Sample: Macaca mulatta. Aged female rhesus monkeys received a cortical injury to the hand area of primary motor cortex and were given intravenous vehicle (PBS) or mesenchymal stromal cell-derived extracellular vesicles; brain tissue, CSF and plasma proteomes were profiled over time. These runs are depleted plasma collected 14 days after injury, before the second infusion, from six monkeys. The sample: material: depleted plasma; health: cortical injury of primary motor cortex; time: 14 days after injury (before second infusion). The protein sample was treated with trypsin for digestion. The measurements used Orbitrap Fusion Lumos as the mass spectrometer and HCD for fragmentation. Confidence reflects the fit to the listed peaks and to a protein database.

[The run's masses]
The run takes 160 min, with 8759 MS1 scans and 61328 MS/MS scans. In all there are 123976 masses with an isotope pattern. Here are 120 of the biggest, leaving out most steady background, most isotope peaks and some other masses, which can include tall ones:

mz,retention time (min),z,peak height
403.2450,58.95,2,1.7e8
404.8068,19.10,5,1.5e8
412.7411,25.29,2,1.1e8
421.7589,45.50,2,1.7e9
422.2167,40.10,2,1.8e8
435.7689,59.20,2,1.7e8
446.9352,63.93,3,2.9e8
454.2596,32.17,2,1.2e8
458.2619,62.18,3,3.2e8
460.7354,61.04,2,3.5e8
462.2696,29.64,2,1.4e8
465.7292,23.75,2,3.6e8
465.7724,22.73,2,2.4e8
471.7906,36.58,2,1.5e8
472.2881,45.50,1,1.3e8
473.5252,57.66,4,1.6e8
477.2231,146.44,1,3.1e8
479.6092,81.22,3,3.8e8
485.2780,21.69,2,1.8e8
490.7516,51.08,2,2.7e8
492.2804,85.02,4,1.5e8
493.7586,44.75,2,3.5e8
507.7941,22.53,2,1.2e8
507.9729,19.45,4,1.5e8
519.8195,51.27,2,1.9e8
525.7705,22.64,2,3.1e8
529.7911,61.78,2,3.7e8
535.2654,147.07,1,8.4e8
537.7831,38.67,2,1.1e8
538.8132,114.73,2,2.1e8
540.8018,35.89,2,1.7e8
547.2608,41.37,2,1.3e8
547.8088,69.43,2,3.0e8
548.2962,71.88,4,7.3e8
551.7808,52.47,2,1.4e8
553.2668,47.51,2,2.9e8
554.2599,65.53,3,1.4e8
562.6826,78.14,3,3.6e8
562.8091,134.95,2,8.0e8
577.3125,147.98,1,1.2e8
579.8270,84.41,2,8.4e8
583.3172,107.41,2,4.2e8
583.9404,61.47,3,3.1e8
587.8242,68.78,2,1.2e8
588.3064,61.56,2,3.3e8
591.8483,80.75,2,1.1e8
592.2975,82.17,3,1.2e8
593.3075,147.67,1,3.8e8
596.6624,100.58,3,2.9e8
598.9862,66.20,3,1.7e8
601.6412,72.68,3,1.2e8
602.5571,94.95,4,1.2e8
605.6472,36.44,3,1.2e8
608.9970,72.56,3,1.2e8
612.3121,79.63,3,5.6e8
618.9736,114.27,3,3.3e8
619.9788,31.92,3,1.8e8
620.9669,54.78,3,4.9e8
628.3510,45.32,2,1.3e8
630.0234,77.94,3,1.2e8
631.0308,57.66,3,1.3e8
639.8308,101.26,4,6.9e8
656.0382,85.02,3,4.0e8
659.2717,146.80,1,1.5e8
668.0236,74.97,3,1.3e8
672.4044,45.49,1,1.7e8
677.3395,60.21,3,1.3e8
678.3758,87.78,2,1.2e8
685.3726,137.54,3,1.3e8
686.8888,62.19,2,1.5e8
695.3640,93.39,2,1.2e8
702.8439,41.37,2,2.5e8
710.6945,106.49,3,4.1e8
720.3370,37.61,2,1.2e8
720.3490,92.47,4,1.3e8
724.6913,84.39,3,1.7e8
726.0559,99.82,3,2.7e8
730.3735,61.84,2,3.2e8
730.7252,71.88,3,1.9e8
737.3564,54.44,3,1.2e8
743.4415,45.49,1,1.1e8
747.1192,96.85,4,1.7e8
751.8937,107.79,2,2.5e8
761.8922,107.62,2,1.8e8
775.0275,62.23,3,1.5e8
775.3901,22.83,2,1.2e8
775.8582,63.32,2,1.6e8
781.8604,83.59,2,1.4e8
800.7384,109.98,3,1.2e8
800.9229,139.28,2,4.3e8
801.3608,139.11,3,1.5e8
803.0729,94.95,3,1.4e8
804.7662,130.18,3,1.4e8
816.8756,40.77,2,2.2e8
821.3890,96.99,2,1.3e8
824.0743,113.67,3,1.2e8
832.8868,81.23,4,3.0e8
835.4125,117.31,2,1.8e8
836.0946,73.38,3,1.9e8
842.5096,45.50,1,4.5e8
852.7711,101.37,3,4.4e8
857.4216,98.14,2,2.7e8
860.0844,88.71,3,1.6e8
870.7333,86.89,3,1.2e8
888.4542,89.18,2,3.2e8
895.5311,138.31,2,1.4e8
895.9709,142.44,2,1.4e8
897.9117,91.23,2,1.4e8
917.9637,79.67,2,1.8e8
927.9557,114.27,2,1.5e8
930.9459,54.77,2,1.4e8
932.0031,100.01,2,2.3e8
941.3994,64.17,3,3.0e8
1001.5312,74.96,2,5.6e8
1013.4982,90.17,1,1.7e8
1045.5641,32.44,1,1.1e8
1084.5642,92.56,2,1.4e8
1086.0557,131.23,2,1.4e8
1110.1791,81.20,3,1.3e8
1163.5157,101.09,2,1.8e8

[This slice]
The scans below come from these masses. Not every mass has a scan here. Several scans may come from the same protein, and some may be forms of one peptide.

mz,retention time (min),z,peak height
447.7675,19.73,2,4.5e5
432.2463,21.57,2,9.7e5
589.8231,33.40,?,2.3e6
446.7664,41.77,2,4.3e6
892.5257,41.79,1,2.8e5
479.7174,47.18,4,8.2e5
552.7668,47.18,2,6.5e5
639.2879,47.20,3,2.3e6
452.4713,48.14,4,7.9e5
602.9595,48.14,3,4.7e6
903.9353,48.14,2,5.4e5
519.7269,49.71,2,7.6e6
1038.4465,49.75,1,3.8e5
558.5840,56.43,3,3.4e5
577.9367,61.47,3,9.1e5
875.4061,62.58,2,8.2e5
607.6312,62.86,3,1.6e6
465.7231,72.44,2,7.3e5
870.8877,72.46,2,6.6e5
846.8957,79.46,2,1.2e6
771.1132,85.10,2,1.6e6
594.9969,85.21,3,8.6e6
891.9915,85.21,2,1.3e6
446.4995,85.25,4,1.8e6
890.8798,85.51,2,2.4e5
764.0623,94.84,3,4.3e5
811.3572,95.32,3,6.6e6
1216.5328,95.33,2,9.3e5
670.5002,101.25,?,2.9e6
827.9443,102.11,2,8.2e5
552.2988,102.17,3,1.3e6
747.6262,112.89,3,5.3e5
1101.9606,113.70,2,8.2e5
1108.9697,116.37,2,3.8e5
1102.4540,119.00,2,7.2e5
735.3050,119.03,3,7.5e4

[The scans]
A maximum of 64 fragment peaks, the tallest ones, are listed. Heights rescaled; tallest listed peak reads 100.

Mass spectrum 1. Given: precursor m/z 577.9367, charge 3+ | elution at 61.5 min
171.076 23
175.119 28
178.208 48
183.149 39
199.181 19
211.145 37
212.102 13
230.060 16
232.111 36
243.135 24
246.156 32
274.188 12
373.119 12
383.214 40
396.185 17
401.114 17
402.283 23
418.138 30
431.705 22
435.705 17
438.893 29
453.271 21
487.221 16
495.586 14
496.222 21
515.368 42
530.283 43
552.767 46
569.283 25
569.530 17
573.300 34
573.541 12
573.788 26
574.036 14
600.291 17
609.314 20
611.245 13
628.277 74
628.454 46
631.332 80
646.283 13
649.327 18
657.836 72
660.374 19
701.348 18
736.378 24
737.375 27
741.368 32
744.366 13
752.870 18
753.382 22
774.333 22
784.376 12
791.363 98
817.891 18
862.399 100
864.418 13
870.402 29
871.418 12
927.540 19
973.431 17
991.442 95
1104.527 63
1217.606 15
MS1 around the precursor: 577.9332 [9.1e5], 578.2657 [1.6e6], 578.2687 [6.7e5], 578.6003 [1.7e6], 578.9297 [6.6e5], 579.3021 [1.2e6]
Interpretation: C[+57.0215]ST[-18.0106]SPLLEAC[+57.0215]TFHRA, probability 45%; alternatively C[+57.0215]S[-18.0106]TSPLLEAC[+57.0215]TFHRA, probability 45%
These differ only in where the modification sits.
Protein: Serotransferrin (TF, A0A5K1UJL3)
Peak labels under the best match: 246.156 is y2 | 383.214 is y3 | 530.283 is y4 | 631.332 is y5 | 791.363 is y6 | 396.185 is y6++ | 862.399 is y7 | 431.705 is y7++ | 991.442 is y8 | 496.222 is y8++ | 1104.527 is y9 | 552.767 is y9++ | 1217.606 is y10 | 609.314 is y10++ | 657.836 is y11++ | 701.348 is y12++ | 495.586 is y13+++ | 418.138 is b4 | 628.277 is b6 | 741.368 is b7 | 870.402 is b8 | 774.333 is y6-NH3 | 973.431 is y8-H2O | 487.221 is y8-H2O++ | 649.327 is y11-NH3++ | 230.060 is b2-H2O | 171.076 is ST[-18.0106] internal | 183.149 is PL-CO internal | 211.145 is PL internal | 243.135 is LE internal | 453.271 is PLLE internal

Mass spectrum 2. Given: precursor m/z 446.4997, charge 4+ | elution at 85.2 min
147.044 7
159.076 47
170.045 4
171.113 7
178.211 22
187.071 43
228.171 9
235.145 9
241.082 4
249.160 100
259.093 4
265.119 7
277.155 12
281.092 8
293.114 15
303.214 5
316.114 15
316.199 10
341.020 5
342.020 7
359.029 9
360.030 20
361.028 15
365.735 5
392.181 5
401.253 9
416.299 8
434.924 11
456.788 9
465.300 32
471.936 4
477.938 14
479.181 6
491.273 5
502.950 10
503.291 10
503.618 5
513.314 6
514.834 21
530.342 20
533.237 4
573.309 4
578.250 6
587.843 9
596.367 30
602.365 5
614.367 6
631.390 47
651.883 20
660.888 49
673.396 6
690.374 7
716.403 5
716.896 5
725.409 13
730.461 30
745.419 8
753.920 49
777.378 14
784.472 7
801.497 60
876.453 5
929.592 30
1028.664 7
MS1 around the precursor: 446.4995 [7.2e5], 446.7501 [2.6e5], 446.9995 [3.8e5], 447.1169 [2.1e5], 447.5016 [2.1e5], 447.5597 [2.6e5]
Interpretation: YLGEEYVKAVTNLRK, probability 99%
Protein: Serotransferrin (TF, A0A5K1UJL3)
Peak labels: 303.214 is y2 | 416.299 is y3 | 530.342 is y4 | 631.390 is y5 | 316.199 is y5++ | 730.461 is y6 | 365.735 is y6++ | 801.497 is y7 | 401.253 is y7++ | 929.592 is y8 | 465.300 is y8++ | 1028.664 is y9 | 514.834 is y9++ | 596.367 is y10++ | 660.888 is y11++ | 725.409 is y12++ | 753.920 is y13++ | 502.950 is y13+++ | 277.155 is b2 | 513.314 is y4-NH3 | 614.367 is y5-NH3 | 784.472 is y7-NH3 | 456.788 is y8-NH3++ | 651.883 is y11-H2O++ | 716.403 is y12-H2O++ | 716.896 is y12-NH3++ | 249.160 is a2 | 159.076 is GE-CO internal | 171.113 is LG internal | 187.071 is GE internal | 228.171 is VK internal | 241.082 is EE-H2O internal | 259.093 is EE internal | 265.119 is EY-CO internal | 293.114 is EY internal | 316.114 is GEE internal | 392.181 is EYV internal | 479.181 is GEEY internal

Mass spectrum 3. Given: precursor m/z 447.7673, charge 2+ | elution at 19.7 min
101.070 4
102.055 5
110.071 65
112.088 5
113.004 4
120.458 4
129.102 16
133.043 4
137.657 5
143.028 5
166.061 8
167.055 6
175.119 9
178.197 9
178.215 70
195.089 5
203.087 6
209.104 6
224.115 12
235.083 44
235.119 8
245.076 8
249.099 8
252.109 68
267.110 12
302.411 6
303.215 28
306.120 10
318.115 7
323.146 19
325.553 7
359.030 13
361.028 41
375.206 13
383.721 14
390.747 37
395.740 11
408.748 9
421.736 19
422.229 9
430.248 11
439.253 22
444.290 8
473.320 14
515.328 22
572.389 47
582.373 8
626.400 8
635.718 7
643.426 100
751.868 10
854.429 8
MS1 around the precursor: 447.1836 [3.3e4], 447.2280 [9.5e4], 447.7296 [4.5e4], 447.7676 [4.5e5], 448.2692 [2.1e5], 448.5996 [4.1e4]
Interpretation: NHAVVARK, probability 99%
Protein: Serotransferrin (TF, A0A5K1UJL3)
Peak labels: 303.215 is y2 | 473.320 is y4 | 572.389 is y5 | 643.426 is y6 | 390.747 is y7++ | 252.109 is b2 | 323.146 is b3 | 129.102 is y1-H2O | 626.400 is y6-NH3 | 235.083 is b2-NH3 | 306.120 is b3-NH3 | 224.115 is a2 | 439.253 is p-NH3++ | 209.104 is HA internal | 110.071 is immonium H | 112.088 is immonium R-NH3

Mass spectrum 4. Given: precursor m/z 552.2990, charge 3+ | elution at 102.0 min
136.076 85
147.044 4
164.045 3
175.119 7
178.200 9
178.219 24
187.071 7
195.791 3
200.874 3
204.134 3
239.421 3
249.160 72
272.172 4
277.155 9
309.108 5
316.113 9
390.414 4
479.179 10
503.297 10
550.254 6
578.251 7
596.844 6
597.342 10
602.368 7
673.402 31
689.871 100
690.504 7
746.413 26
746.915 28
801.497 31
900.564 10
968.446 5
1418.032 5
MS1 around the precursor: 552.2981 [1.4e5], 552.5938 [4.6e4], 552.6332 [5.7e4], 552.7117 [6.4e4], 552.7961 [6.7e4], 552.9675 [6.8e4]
Relative to scan 2, the neutral mass is about 128.09 Da lighter. The peaks in common include that scan's b2. Moved by the same mass: that scan's y2 to 175.119 (y1 here), y5 to 503.297 (y4 here), y6 to 602.368 (y5 here), y7 to 673.402 (y6 here), y8 to 801.497 (y7 here).
Interpretation: YLGEEYVKAVTNLR, probability 99%
Protein: Serotransferrin (TF, A0A5K1UJL3)
Peak labels: 175.119 is y1 | 503.297 is y4 | 602.368 is y5 | 673.402 is y6 | 801.497 is y7 | 900.564 is y8 | 596.844 is y10++ | 689.871 is y12++ | 746.413 is y13++ | 277.155 is b2 | 249.160 is a2 | 187.071 is GE internal | 316.113 is GEE internal | 479.179 is GEEY internal | 136.076 is immonium Y | 746.915 is y13++ isotope

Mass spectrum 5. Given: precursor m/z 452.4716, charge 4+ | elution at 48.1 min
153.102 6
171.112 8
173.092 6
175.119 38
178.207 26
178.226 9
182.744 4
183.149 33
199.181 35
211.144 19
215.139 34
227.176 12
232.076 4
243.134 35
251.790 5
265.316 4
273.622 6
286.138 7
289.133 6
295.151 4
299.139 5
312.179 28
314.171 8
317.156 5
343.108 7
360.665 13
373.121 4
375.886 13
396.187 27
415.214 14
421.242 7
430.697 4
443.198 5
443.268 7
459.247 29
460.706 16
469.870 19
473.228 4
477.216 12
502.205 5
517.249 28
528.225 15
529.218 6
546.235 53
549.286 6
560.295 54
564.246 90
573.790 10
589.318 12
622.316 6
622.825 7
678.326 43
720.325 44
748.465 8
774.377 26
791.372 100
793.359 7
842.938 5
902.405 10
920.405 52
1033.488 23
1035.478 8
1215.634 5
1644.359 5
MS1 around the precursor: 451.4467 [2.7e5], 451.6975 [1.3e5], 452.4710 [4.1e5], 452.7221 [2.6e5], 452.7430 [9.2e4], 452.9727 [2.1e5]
Interpretation: KC[+57.0215]STSPLLEAC[+57.0215]TFHR, probability 99%
Protein: Serotransferrin (TF, A0A5K1UJL3)
Peak labels: 175.119 is y1 | 312.179 is y2 | 459.247 is y3 | 560.295 is y4 | 720.325 is y5 | 360.665 is y5++ | 791.372 is y6 | 396.187 is y6++ | 920.405 is y7 | 460.706 is y7++ | 1033.488 is y8 | 517.249 is y8++ | 573.790 is y9++ | 622.316 is y10++ | 415.214 is y10+++ | 289.133 is b2 | 477.216 is b4 | 564.246 is b5 | 774.377 is b7 | 295.151 is y2-NH3 | 902.405 is y7-H2O | 546.235 is b5-H2O | 273.622 is b5-H2O++ | 183.149 is PL-CO internal | 199.181 is LL-CO internal | 211.144 is PL internal | 215.139 is LE-CO internal | 227.176 is LL internal | 232.076 is AC[+57.0215] internal | 243.134 is LE internal | 286.138 is TSP internal | 314.171 is LEA internal

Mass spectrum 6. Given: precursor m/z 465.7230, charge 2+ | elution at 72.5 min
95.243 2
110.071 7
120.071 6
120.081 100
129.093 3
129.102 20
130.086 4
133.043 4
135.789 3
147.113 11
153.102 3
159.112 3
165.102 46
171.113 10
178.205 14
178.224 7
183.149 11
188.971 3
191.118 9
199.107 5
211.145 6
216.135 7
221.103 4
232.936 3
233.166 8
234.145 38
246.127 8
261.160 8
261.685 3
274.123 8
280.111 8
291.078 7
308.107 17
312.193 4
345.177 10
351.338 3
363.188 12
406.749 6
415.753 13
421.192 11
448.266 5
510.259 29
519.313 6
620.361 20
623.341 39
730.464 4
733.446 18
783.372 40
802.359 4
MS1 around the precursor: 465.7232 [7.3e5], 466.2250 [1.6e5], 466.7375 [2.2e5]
Interpretation: FC[+57.0215]LFESK, probability 99%
Protein: Serotransferrin (TF, A0A5K1UJL3)
Peak labels: 147.113 is y1 | 234.145 is y2 | 363.188 is y3 | 510.259 is y4 | 623.341 is y5 | 783.372 is y6 | 308.107 is b2 | 421.192 is b3 | 129.102 is y1-H2O | 130.086 is y1-NH3 | 216.135 is y2-H2O | 345.177 is y3-H2O | 280.111 is a2 | 233.166 is LF-CO internal | 246.127 is C[+57.0215]L-CO internal | 261.160 is LF internal | 274.123 is C[+57.0215]L internal | 120.081 is immonium F | 133.043 is immonium C(cam)

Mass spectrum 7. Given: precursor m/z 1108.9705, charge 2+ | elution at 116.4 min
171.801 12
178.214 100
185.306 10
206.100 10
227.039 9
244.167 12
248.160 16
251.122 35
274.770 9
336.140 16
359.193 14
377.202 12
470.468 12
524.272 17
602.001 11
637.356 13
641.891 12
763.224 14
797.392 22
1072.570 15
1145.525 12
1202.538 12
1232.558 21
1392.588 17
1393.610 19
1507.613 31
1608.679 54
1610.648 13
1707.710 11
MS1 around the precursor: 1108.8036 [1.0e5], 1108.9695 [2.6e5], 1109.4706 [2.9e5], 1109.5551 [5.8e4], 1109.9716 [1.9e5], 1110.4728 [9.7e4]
Interpretation: MFGSSVTDC[+57.0215]SSNFC[+57.0215]LFESK[+14.0157], probability 55%; alternatively MFGSSVTDC[+57.0215]SSNFC[+57.0215]LFE[+14.0157]SK, probability 20%
These differ only in where the modification sits.
Protein: Serotransferrin (TF, A0A5K1UJL3), if the peptide is right
Peak labels under the best match: 248.160 is y2 | 377.202 is y3 | 524.272 is y4 | 637.356 is y5 | 797.392 is y6 | 1145.525 is y9 | 1232.558 is y10 | 1392.588 is y11 | 1507.613 is y12 | 1608.679 is y13 | 1707.710 is y14 | 336.140 is b3 | 359.193 is y3-H2O | 251.122 is a2

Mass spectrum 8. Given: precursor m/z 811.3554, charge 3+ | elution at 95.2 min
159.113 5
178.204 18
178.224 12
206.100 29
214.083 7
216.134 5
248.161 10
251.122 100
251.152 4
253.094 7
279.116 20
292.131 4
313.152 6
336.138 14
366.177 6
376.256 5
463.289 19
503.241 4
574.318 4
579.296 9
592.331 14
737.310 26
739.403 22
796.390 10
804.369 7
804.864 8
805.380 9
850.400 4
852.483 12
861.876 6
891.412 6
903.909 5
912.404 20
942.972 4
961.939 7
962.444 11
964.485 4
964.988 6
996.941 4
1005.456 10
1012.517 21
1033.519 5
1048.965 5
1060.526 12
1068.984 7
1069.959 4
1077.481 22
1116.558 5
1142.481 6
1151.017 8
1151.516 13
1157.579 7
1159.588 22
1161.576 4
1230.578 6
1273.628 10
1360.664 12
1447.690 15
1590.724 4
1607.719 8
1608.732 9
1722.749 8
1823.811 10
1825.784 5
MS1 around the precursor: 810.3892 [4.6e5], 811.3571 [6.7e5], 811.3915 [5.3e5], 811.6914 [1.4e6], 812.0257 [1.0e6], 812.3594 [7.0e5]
Interpretation: MFGSSVTDC[+57.0215]SSNFC[+57.0215]LFESKTK, probability 99%
Protein: Serotransferrin (TF, A0A5K1UJL3)
Peak labels: 248.161 is y2 | 376.256 is y3 | 463.289 is y4 | 592.331 is y5 | 739.403 is y6 | 852.483 is y7 | 1012.517 is y8 | 1159.588 is y9 | 1273.628 is y10 | 1360.664 is y11 | 1447.690 is y12 | 1607.719 is y13 | 804.369 is y13++ | 1722.749 is y14 | 861.876 is y14++ | 1823.811 is y15 | 912.404 is y15++ | 961.939 is y16++ | 1005.456 is y17++ | 1048.965 is y18++ | 1077.481 is y19++ | 1151.017 is y20++ | 279.116 is b2 | 336.138 is b3 | 574.318 is y5-H2O | 996.941 is y17-NH3++ | 251.122 is a2 | 216.134 is SK internal | 292.131 is FGS internal | 804.864 is y13++ isotope | 962.444 is y16++ isotope | 1151.516 is y20++ isotope | 1608.732 is y13 isotope

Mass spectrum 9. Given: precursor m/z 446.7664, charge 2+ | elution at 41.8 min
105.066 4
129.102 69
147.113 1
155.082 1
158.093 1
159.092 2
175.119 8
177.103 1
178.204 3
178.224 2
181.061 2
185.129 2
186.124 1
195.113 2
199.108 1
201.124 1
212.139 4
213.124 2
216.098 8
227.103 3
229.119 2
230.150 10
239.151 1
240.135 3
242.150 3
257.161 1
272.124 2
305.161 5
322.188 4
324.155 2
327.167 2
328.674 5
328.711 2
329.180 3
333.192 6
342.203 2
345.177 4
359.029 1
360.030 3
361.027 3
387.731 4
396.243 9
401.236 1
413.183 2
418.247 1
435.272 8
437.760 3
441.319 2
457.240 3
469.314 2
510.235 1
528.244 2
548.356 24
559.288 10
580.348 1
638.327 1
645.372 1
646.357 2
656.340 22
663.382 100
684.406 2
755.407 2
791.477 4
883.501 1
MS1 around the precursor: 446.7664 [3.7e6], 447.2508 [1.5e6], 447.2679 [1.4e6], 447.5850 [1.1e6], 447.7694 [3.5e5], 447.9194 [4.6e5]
Interpretation: TKDLLFR, probability 99%
Protein: Serotransferrin (TF, A0A5K1UJL3)
Peak labels: 175.119 is y1 | 322.188 is y2 | 435.272 is y3 | 548.356 is y4 | 663.382 is y5 | 791.477 is y6 | 396.243 is y6++ | 230.150 is b2 | 345.177 is b3 | 158.093 is y1-NH3 | 305.161 is y2-NH3 | 418.247 is y3-NH3 | 645.372 is y5-H2O | 646.357 is y5-NH3 | 387.731 is y6-NH3++ | 212.139 is b2-H2O | 213.124 is b2-NH3 | 327.167 is b3-H2O | 437.760 is p-H2O++ | 201.124 is DL-CO internal | 229.119 is DL internal | 342.203 is DLL internal
Probably co-isolated: SQLQKVPPEWK (3+, m/z 447.25): 147.113 is y1 | 216.098 is b2 | 329.180 is b3 | 333.192 is y2 | 457.240 is b4 | 559.288 is y4 | 656.340 is y5 | 684.406 is b6 | 755.407 is y6 | 883.501 is y7

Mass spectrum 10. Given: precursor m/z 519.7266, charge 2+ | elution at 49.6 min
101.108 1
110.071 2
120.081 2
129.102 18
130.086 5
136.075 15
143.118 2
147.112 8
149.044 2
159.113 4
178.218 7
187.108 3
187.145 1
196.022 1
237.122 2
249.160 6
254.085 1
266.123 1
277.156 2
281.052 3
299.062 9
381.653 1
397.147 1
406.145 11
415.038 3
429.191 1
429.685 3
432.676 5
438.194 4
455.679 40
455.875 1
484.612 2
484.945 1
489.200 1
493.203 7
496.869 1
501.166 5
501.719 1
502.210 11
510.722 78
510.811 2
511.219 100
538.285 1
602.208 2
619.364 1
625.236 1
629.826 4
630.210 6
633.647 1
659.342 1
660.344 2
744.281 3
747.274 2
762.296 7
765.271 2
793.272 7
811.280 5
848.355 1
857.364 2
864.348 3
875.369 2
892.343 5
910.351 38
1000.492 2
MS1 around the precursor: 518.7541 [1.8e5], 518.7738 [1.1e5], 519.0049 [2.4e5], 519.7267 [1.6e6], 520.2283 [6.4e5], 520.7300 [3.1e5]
Against scan 4, the neutral mass is about 616.44 Da lighter. The peaks in common include scan 4's b2. Moved by the same mass, divided by the ion's charge: scan 4's y12++ to 381.653 (y6++ here), y13++ to 438.194 (y7++ here).
Interpretation: YLGEEYVK with a calcium ion in place of two protons (+37.947 Da) (unlocalised), probability 90%
Protein: Serotransferrin (TF, A0A5K1UJL3)
Peak labels: 147.112 is y1 | 538.285 is y4 | 762.296 is y6 | 381.653 is y6++ | 875.369 is y7 | 438.194 is y7++ | 277.156 is b2 | 501.166 is b4 | 630.210 is b5 | 793.272 is b6 | 892.343 is b7 | 129.102 is y1-H2O | 130.086 is y1-NH3 | 744.281 is y6-H2O | 857.364 is y7-H2O | 429.191 is y7-H2O++ | 429.685 is y7-NH3++ | 249.160 is a2 | 864.348 is a7 | 510.722 is p-H2O++ | 511.219 is p-NH3++ | 101.108 is immonium K | 136.075 is immonium Y

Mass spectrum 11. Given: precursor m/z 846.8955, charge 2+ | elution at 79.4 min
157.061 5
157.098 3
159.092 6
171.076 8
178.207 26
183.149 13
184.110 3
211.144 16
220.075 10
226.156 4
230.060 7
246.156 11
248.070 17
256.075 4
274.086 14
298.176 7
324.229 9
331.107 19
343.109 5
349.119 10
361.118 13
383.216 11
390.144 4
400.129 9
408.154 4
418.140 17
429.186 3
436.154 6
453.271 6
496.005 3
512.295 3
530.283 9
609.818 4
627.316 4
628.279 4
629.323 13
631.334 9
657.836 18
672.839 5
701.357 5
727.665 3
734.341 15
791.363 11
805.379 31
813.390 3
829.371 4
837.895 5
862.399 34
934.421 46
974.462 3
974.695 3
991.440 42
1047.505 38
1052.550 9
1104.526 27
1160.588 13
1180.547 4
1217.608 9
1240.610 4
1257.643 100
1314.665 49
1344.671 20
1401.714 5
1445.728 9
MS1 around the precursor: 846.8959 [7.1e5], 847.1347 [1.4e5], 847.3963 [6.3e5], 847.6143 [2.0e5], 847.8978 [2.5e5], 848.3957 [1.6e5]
Interpretation: C[+57.0215]STSPLLEAC[+57.0215]TFHR[+14.0157], probability 85%
Protein: Serotransferrin (TF, A0A5K1UJL3)
Peak labels: 734.341 is y5 | 805.379 is y6 | 934.421 is y7 | 1047.505 is y8 | 1160.588 is y9 | 1257.643 is y10 | 629.323 is y10++ | 1344.671 is y11 | 672.839 is y11++ | 1445.728 is y12 | 248.070 is b2 | 349.119 is b3 | 436.154 is b4 | 1240.610 is y10-NH3 | 230.060 is b2-H2O | 331.107 is b3-H2O | 418.140 is b4-H2O | 628.279 is b6-H2O | 220.075 is a2 | 408.154 is a4 | 837.895 is p-H2O++ | 183.149 is PL-CO internal | 211.144 is PL internal | 298.176 is SPL internal | 324.229 is PLL internal | 343.109 is EAC[+57.0215]-H2O internal | 361.118 is EAC[+57.0215] internal | 453.271 is PLLE internal

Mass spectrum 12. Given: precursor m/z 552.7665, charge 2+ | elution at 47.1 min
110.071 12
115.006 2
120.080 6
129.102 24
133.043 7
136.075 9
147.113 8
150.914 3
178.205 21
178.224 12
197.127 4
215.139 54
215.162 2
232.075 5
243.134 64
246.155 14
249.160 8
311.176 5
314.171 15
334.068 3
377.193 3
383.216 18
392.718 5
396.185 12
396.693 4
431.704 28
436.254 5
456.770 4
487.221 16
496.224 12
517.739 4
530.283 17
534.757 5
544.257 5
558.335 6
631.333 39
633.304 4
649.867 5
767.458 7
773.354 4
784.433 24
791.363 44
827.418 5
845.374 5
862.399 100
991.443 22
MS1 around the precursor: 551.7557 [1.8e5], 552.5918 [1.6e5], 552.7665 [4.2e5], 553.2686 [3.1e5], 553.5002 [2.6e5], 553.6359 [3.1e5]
Interpretation: LEAC[+57.0215]TFHRA, probability 99%
Protein: Serotransferrin (TF, A0A5K1UJL3)
Peak labels: 246.155 is y2 | 383.216 is y3 | 530.283 is y4 | 631.333 is y5 | 791.363 is y6 | 396.185 is y6++ | 862.399 is y7 | 431.704 is y7++ | 991.443 is y8 | 496.224 is y8++ | 243.134 is b2 | 314.171 is b3 | 773.354 is y6-H2O | 845.374 is y7-NH3 | 487.221 is y8-H2O++ | 215.139 is a2 | 544.257 is p-NH3++ | 232.075 is AC[+57.0215] internal | 110.071 is immonium H | 120.080 is immonium F | 133.043 is immonium C(cam)

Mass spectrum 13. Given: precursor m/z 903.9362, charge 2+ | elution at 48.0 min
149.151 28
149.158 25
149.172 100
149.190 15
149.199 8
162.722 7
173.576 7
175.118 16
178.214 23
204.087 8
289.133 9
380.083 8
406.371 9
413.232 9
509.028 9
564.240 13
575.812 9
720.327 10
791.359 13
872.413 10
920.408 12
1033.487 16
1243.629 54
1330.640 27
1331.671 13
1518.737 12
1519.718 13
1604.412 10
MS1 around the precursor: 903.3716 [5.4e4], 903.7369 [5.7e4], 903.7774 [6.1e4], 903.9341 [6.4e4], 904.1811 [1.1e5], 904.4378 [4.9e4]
Same neutral mass as scan 5, in a different charge state and at about the same time. The peaks in common include scan 5's b2, b5, y1, y5, y6, y7 and y8.
Interpretation: KC[+57.0215]STSPLLEAC[+57.0215]TFHR, probability 99%
Protein: Serotransferrin (TF, A0A5K1UJL3)
Peak labels: 175.118 is y1 | 720.327 is y5 | 791.359 is y6 | 920.408 is y7 | 1033.487 is y8 | 1243.629 is y10 | 1330.640 is y11 | 1518.737 is y13 | 289.133 is b2 | 564.240 is b5

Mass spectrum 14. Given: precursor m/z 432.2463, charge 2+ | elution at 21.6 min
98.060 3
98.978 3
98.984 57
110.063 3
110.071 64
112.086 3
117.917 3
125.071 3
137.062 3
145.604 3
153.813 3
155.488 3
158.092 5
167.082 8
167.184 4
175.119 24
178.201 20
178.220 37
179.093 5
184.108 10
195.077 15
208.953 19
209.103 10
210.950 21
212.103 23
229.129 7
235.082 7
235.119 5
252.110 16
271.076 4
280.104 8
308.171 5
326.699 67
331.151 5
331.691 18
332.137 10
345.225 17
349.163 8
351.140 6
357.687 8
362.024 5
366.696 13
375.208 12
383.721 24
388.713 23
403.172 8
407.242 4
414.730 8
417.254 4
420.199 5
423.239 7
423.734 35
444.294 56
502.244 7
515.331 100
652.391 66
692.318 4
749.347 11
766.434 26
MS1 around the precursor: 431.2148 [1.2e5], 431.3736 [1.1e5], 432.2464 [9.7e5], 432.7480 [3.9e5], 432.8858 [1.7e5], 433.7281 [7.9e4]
Interpretation: PNHAVVAR, probability 99%
Protein: Serotransferrin (TF, A0A5K1UJL3)
Peak labels: 175.119 is y1 | 345.225 is y3 | 444.294 is y4 | 515.331 is y5 | 652.391 is y6 | 326.699 is y6++ | 766.434 is y7 | 383.721 is y7++ | 212.103 is b2 | 349.163 is b3 | 420.199 is b4 | 158.092 is y1-NH3 | 229.129 is y2-NH3 | 375.208 is y7-NH3++ | 195.077 is b2-NH3 | 331.151 is b3-H2O | 332.137 is b3-NH3 | 403.172 is b4-NH3 | 502.244 is b5-NH3 | 184.108 is a2 | 423.239 is p-H2O++ | 423.734 is p-NH3++ | 209.103 is HA internal | 252.110 is NH internal | 308.171 is HAV internal | 407.242 is HAVV internal | 110.071 is immonium H | 112.086 is immonium R-NH3

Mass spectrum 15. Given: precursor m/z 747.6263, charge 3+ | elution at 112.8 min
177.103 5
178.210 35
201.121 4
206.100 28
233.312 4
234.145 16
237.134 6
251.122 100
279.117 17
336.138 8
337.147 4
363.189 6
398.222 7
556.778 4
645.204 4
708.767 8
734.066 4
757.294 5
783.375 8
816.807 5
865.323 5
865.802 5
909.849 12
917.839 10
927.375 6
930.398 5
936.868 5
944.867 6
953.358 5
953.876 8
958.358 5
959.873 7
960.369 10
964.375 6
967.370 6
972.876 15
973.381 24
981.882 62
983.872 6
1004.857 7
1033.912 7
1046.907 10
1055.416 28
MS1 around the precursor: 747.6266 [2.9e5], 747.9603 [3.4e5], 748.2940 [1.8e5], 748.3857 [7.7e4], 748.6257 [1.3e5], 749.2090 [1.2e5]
Interpretation: MFGSSVTDC[+57.0215]SSNFC[+57.0215]LFESK with a calcium ion in place of two protons (+37.947 Da); the site is not settled, probability 40%
Protein: Serotransferrin (TF, A0A5K1UJL3), if the peptide is right
Peak labels: 234.145 is y2 | 363.189 is y3 | 783.375 is y6 | 816.807 is y13++ | 909.849 is y15++ | 953.358 is y16++ | 981.882 is y17++ | 1055.416 is y18++ | 279.117 is b2 | 336.138 is b3 | 944.867 is y16-NH3++ | 972.876 is y17-H2O++ | 973.381 is y17-NH3++ | 1046.907 is y18-NH3++ | 251.122 is a2

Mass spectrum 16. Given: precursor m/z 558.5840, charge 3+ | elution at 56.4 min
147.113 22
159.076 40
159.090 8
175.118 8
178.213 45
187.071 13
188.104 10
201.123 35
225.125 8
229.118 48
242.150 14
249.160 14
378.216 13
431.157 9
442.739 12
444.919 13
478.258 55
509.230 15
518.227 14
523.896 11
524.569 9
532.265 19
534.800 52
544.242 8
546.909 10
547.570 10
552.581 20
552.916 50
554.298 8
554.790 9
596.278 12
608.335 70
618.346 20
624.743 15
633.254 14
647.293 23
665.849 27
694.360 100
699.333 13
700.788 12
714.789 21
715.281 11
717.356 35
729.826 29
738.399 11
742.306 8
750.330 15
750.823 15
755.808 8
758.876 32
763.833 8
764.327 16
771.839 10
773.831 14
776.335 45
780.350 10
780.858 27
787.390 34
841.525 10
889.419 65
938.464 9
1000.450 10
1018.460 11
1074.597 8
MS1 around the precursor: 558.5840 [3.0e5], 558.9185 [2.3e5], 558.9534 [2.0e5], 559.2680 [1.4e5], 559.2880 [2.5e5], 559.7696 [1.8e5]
Interpretation: NTYEKYLGEEYVK with a calcium ion in place of two protons (+37.947 Da); the site is not settled, probability 25%
Protein: Serotransferrin (TF, A0A5K1UJL3), if the peptide is right
Peak labels: 147.113 is y1 | 729.826 is y11++ | 780.350 is y12++ | 633.254 is b10++ | 714.789 is b11++ | 771.839 is y12-NH3++ | 624.743 is b10-NH3++ | 755.808 is b12-NH3++ | 188.104 is a2 | 552.581 is p-H2O+++

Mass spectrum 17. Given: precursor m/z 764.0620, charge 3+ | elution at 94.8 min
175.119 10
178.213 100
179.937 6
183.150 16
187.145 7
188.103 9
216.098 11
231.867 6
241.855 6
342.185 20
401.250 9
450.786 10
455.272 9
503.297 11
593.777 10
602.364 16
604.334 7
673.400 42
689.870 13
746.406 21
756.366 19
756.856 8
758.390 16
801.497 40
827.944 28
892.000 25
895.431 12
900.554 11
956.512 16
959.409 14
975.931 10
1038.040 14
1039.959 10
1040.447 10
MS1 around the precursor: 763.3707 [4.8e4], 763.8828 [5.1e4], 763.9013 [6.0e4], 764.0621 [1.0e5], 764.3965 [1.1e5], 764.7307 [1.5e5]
Relative to scan 4, the neutral mass is about 635.29 Da heavier. The peaks in common include that scan's y1, y4, y5, y6, y7, y8, y12++ and y13++.
Interpretation: NTYEKYLGEEYVKAVTNLR, probability 99%
Protein: Serotransferrin (TF, A0A5K1UJL3)
Peak labels: 175.119 is y1 | 503.297 is y4 | 602.364 is y5 | 673.400 is y6 | 801.497 is y7 | 401.250 is y7++ | 900.554 is y8 | 450.786 is y8++ | 689.870 is y12++ | 746.406 is y13++ | 827.944 is y14++ | 892.000 is y15++ | 956.512 is y16++ | 1038.040 is y17++ | 216.098 is b2 | 895.431 is b7-NH3 | 188.103 is a2 | 758.390 is p-NH3+++

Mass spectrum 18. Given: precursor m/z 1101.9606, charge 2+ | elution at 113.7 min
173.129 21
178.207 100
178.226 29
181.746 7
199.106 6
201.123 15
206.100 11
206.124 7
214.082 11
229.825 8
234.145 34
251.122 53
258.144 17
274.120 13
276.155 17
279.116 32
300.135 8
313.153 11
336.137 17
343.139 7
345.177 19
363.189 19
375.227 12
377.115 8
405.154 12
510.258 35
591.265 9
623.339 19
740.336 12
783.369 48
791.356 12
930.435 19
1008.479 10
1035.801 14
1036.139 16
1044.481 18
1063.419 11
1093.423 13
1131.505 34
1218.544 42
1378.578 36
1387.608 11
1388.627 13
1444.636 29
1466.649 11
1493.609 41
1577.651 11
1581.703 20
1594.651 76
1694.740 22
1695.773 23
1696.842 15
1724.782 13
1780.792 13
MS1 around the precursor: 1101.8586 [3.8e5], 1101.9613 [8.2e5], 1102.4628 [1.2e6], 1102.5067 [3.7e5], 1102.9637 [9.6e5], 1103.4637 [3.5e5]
Against scan 8, the neutral mass is about 229.14 Da lighter. Recurring here: that scan's b2 and b3. Shifted by that mass: that scan's y4 to 234.145 (y2 here), y5 to 363.189 (y3 here), y6 to 510.258 (y4 here), y7 to 623.339 (y5 here), y8 to 783.369 (y6 here).
Interpretation: MFGSSVTDC[+57.0215]SSNFC[+57.0215]LFESK, probability 99%
Protein: Serotransferrin (TF, A0A5K1UJL3)
Peak labels: 234.145 is y2 | 363.189 is y3 | 510.258 is y4 | 623.339 is y5 | 783.369 is y6 | 930.435 is y7 | 1044.481 is y8 | 1131.505 is y9 | 1218.544 is y10 | 1378.578 is y11 | 1493.609 is y12 | 1594.651 is y13 | 279.116 is b2 | 336.137 is b3 | 345.177 is y3-H2O | 405.154 is b4-H2O | 591.265 is b6-H2O | 251.122 is a2 | 173.129 is VT-CO internal | 201.123 is VT internal | 274.120 is C[+57.0215]L internal | 377.115 is TDC[+57.0215] internal

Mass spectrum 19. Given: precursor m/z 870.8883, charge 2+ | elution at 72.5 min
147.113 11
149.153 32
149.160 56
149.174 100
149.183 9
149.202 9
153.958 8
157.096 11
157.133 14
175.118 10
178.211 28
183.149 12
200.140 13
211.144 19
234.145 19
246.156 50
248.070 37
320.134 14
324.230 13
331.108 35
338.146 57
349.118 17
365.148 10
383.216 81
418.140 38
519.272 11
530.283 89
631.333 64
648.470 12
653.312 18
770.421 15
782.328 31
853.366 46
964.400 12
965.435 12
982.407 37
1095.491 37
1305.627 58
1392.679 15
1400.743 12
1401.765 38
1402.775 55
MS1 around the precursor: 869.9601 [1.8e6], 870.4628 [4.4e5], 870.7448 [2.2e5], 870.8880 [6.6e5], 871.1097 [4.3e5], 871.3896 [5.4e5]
Relative to scan 12, this peptide measures about 636.24 Da heavier. Recurring here: scan 12's y2, y3, y4 and y5.
Interpretation: C[+57.0215]STSPLLEAC[+47.9847]TFHRA, probability 90%
Protein: Serotransferrin (TF, A0A5K1UJL3)
Peak labels: 246.156 is y2 | 383.216 is y3 | 530.283 is y4 | 631.333 is y5 | 782.328 is y6 | 853.366 is y7 | 982.407 is y8 | 1095.491 is y9 | 1305.627 is y11 | 653.312 is y11++ | 248.070 is b2 | 349.118 is b3 | 964.400 is y8-H2O | 331.108 is b3-H2O | 418.140 is b4-H2O | 183.149 is PL-CO internal | 211.144 is PL internal | 324.230 is PLL internal

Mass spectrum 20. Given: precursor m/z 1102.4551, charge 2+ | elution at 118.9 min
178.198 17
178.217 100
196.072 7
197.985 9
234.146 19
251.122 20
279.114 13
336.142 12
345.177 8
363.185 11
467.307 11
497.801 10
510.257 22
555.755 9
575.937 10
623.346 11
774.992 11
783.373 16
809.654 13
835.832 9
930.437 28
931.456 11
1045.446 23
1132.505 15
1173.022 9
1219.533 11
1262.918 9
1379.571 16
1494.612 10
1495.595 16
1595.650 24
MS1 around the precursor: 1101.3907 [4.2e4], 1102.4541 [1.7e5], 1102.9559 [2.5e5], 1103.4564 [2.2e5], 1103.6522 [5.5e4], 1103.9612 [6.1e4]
Against scan 18, this peptide measures about 0.99 Da heavier. The peaks in common include scan 18's b2, b3, y2, y3, y4, y5, y6 and y7. Shifted by that mass: scan 18's y9 to 1132.505, y10 to 1219.533, y11 to 1379.571, y12 to 1494.612, y13 to 1595.650.
Interpretation: MFGSSVTDC[+57.0215]SSN[+0.9840]FC[+57.0215]LFESK, probability 98%
Protein: Serotransferrin (TF, A0A5K1UJL3)
Peak labels: 234.146 is y2 | 363.185 is y3 | 510.257 is y4 | 623.346 is y5 | 783.373 is y6 | 930.437 is y7 | 1045.446 is y8 | 1132.505 is y9 | 1219.533 is y10 | 1379.571 is y11 | 1494.612 is y12 | 1595.650 is y13 | 279.114 is b2 | 336.142 is b3 | 345.177 is y3-H2O | 251.122 is a2

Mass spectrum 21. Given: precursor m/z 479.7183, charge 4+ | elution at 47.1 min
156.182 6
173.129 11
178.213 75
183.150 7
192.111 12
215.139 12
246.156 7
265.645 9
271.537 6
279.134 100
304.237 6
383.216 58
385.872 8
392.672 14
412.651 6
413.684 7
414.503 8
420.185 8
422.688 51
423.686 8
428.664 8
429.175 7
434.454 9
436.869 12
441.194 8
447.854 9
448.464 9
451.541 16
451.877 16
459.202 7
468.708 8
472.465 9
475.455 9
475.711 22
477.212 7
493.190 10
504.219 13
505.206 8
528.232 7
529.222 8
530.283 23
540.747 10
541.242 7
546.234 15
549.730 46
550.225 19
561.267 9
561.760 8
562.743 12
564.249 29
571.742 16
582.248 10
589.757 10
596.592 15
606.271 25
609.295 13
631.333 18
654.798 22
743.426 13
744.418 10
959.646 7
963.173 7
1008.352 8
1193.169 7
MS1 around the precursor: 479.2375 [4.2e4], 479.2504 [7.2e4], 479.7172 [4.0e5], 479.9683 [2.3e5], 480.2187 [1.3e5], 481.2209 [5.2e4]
Compared with scan 5, this peptide measures about 108.99 Da heavier. Shared peaks include scan 5's b4 and b5. Shifted by that mass, divided by the ion's charge: that scan's y8++ to 571.742 (y9++ here), y10+++ to 451.541 (y11+++ here).
Interpretation: KC[+57.0215]STSPLLEAC[+57.0215]TFHRA and a calcium ion in place of two protons (+37.947 Da), position not fixed by the fragments, probability 90%
Protein: Serotransferrin (TF, A0A5K1UJL3)
Peak labels: 246.156 is y2 | 383.216 is y3 | 192.111 is y3++ | 530.283 is y4 | 265.645 is y4++ | 631.333 is y5 | 571.742 is y9++ | 451.541 is y11+++ | 596.592 is y15+++ | 477.212 is b4 | 564.249 is b5 | 562.743 is y9-H2O++ | 459.202 is b4-H2O | 546.234 is b5-H2O | 475.455 is p-NH3++++ | 451.877 is y11+++ isotope

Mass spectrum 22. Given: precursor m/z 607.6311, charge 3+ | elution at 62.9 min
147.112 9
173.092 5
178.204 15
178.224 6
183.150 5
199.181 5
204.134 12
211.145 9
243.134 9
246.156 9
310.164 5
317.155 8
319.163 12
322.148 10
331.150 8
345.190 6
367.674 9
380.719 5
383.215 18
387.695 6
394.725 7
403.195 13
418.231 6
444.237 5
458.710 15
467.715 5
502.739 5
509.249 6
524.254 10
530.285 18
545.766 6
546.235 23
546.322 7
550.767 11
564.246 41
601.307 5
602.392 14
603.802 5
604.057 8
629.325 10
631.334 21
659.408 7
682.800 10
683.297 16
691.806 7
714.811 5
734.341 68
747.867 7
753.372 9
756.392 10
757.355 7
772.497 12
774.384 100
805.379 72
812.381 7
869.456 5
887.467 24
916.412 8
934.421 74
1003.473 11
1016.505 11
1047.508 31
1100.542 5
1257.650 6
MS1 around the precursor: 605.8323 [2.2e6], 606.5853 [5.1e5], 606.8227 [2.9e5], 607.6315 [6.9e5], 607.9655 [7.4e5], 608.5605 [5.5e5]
Interpretation: KC[+57.0215]STSPLLEAC[+57.0215]TFHR[+14.0157], probability 35%
Protein: Serotransferrin (TF, A0A5K1UJL3), if the peptide is right
Peak labels: 734.341 is y5 | 367.674 is y5++ | 805.379 is y6 | 403.195 is y6++ | 934.421 is y7 | 467.715 is y7++ | 1047.508 is y8 | 524.254 is y8++ | 1257.650 is y10 | 629.325 is y10++ | 564.246 is b5 | 331.150 is b6++ | 774.384 is b7 | 387.695 is b7++ | 887.467 is b8 | 444.237 is b8++ | 1016.505 is b9 | 916.412 is y7-H2O | 458.710 is y7-H2O++ | 546.235 is b5-H2O | 322.148 is b6-H2O++ | 757.355 is b7-NH3 | 869.456 is b8-H2O | 183.150 is PL-CO internal | 211.145 is PL internal | 243.134 is LE internal

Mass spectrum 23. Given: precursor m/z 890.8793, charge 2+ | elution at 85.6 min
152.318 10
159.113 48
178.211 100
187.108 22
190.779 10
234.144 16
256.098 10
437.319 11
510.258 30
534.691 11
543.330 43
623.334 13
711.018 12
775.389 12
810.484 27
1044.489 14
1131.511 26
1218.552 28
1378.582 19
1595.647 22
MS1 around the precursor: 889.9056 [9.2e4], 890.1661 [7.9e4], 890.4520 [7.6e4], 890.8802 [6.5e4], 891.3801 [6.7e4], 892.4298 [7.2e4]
Relative to scan 18, this peptide measures about 422.16 Da lighter. Shared peaks include scan 18's y2, y4, y5, y8, y9, y10 and y11.
Interpretation: SVTDC[+57.0215]SSNFC[+57.0215]LFESK, probability 99%
Protein: Serotransferrin (TF, A0A5K1UJL3)
Peak labels: 234.144 is y2 | 510.258 is y4 | 623.334 is y5 | 1044.489 is y8 | 1131.511 is y9 | 1218.552 is y10 | 1378.582 is y11 | 187.108 is b2 | 159.113 is a2

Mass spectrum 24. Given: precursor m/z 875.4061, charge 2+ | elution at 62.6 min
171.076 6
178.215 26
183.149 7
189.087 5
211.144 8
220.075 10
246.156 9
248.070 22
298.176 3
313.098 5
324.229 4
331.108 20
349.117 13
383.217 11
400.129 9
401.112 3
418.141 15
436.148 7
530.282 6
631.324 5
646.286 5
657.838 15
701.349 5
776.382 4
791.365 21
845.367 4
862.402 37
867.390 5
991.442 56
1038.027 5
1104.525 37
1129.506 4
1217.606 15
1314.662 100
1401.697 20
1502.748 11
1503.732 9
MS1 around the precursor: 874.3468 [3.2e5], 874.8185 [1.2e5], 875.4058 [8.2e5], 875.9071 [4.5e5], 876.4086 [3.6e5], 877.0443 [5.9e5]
Compared with scan 19, the neutral mass is about 9.04 Da heavier. The peaks in common include scan 19's b2, b3, y2, y3, y4 and y5. Moved by the same mass: scan 19's y6 to 791.365, y7 to 862.402, y8 to 991.442, y9 to 1104.525, y11 to 1314.662.
Interpretation: C[+57.0215]STSPLLEAC[+57.0215]TFHRA, probability 99%
Protein: Serotransferrin (TF, A0A5K1UJL3)
Peak labels: 246.156 is y2 | 383.217 is y3 | 530.282 is y4 | 631.324 is y5 | 791.365 is y6 | 862.402 is y7 | 991.442 is y8 | 1104.525 is y9 | 1217.606 is y10 | 1314.662 is y11 | 657.838 is y11++ | 1401.697 is y12 | 701.349 is y12++ | 1502.748 is y13 | 248.070 is b2 | 349.117 is b3 | 436.148 is b4 | 646.286 is b6 | 845.367 is y7-NH3 | 331.108 is b3-H2O | 418.141 is b4-H2O | 220.075 is a2 | 171.076 is ST-H2O internal | 183.149 is PL-CO internal | 189.087 is ST internal | 211.144 is PL internal | 298.176 is SPL internal | 324.229 is PLL internal

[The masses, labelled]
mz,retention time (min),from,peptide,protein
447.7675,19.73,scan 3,NHAVVARK,Serotransferrin (A0A5K1UJL3)
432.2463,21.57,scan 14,PNHAVVAR,Serotransferrin (A0A5K1UJL3)
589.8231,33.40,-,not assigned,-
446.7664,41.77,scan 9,TKDLLFR,Serotransferrin (A0A5K1UJL3)
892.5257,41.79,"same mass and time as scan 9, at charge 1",TKDLLFR,Serotransferrin (A0A5K1UJL3)
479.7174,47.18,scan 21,KC[+57.0215]STSPLLEAC[+57.0215]TFHRA + a calcium ion in place of two protons (+37.947 Da) (site open),Serotransferrin (A0A5K1UJL3)
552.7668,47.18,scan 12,LEAC[+57.0215]TFHRA,Serotransferrin (A0A5K1UJL3)
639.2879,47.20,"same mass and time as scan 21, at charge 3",KC[+57.0215]STSPLLEAC[+57.0215]TFHRA + a calcium ion in place of two protons (+37.947 Da) (site open),Serotransferrin (A0A5K1UJL3)
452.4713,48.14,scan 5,KC[+57.0215]STSPLLEAC[+57.0215]TFHR,Serotransferrin (A0A5K1UJL3)
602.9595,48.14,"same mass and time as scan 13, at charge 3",KC[+57.0215]STSPLLEAC[+57.0215]TFHR,Serotransferrin (A0A5K1UJL3)
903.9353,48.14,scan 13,KC[+57.0215]STSPLLEAC[+57.0215]TFHR,Serotransferrin (A0A5K1UJL3)
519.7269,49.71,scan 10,"YLGEEYVK and a calcium ion in place of two protons (+37.947 Da), position not fixed by the fragments",Serotransferrin (A0A5K1UJL3)
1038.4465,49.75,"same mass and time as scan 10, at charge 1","YLGEEYVK plus a calcium ion in place of two protons (+37.947 Da), site not determined",Serotransferrin (A0A5K1UJL3)
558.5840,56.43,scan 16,NTYEKYLGEEYVK with a calcium ion in place of two protons (+37.947 Da); the site is not settled (only a guess),"Serotransferrin (A0A5K1UJL3), if the peptide is right"
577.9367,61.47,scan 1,C[+57.0215]ST[-18.0106]SPLLEAC[+57.0215]TFHRA (site uncertain),Serotransferrin (A0A5K1UJL3)
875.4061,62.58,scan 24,C[+57.0215]STSPLLEAC[+57.0215]TFHRA,Serotransferrin (A0A5K1UJL3)
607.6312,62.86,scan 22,KC[+57.0215]STSPLLEAC[+57.0215]TFHR[+14.0157] (only a guess),"Serotransferrin (A0A5K1UJL3), if the peptide is right"
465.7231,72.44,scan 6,FC[+57.0215]LFESK,Serotransferrin (A0A5K1UJL3)
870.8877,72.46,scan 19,C[+57.0215]STSPLLEAC[+47.9847]TFHRA,Serotransferrin (A0A5K1UJL3)
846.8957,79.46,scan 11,C[+57.0215]STSPLLEAC[+57.0215]TFHR[+14.0157],Serotransferrin (A0A5K1UJL3)
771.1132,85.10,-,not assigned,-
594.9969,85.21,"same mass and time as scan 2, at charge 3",YLGEEYVKAVTNLRK,Serotransferrin (A0A5K1UJL3)
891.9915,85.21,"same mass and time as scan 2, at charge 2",YLGEEYVKAVTNLRK,Serotransferrin (A0A5K1UJL3)
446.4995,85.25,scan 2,YLGEEYVKAVTNLRK,Serotransferrin (A0A5K1UJL3)
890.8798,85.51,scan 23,SVTDC[+57.0215]SSNFC[+57.0215]LFESK,Serotransferrin (A0A5K1UJL3)
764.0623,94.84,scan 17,NTYEKYLGEEYVKAVTNLR,Serotransferrin (A0A5K1UJL3)
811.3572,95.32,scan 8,MFGSSVTDC[+57.0215]SSNFC[+57.0215]LFESKTK,Serotransferrin (A0A5K1UJL3)
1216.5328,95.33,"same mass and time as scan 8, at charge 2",MFGSSVTDC[+57.0215]SSNFC[+57.0215]LFESKTK,Serotransferrin (A0A5K1UJL3)
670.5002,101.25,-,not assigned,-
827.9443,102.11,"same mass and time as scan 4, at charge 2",YLGEEYVKAVTNLR,Serotransferrin (A0A5K1UJL3)
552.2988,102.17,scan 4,YLGEEYVKAVTNLR,Serotransferrin (A0A5K1UJL3)
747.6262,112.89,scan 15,MFGSSVTDC[+57.0215]SSNFC[+57.0215]LFESK with a calcium ion in place of two protons (+37.947 Da) (unlocalised) (only a guess),"Serotransferrin (A0A5K1UJL3), if the peptide is right"
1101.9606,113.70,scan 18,MFGSSVTDC[+57.0215]SSNFC[+57.0215]LFESK,Serotransferrin (A0A5K1UJL3)
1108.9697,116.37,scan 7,MFGSSVTDC[+57.0215]SSNFC[+57.0215]LFESK[+14.0157] (uncertain),"Serotransferrin (A0A5K1UJL3), if the peptide is right"
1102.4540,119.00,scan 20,MFGSSVTDC[+57.0215]SSN[+0.9840]FC[+57.0215]LFESK,Serotransferrin (A0A5K1UJL3)
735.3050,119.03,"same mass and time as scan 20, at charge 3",MFGSSVTDC[+57.0215]SSN[+0.9840]FC[+57.0215]LFESK,Serotransferrin (A0A5K1UJL3)

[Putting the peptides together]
- Scans 1, 2, 3, 4, 5, 6, 8, 9, 10, 11, 12, 13, 14, 17, 18, 19, 20, 21, 23 and 24: 16 peptides of Serotransferrin (TF, A0A5K1UJL3). These scans cover residues 602-610, 626-651 and 664-698 of its 698 residues. Scans 7, 15, 16 and 22 may belong here too.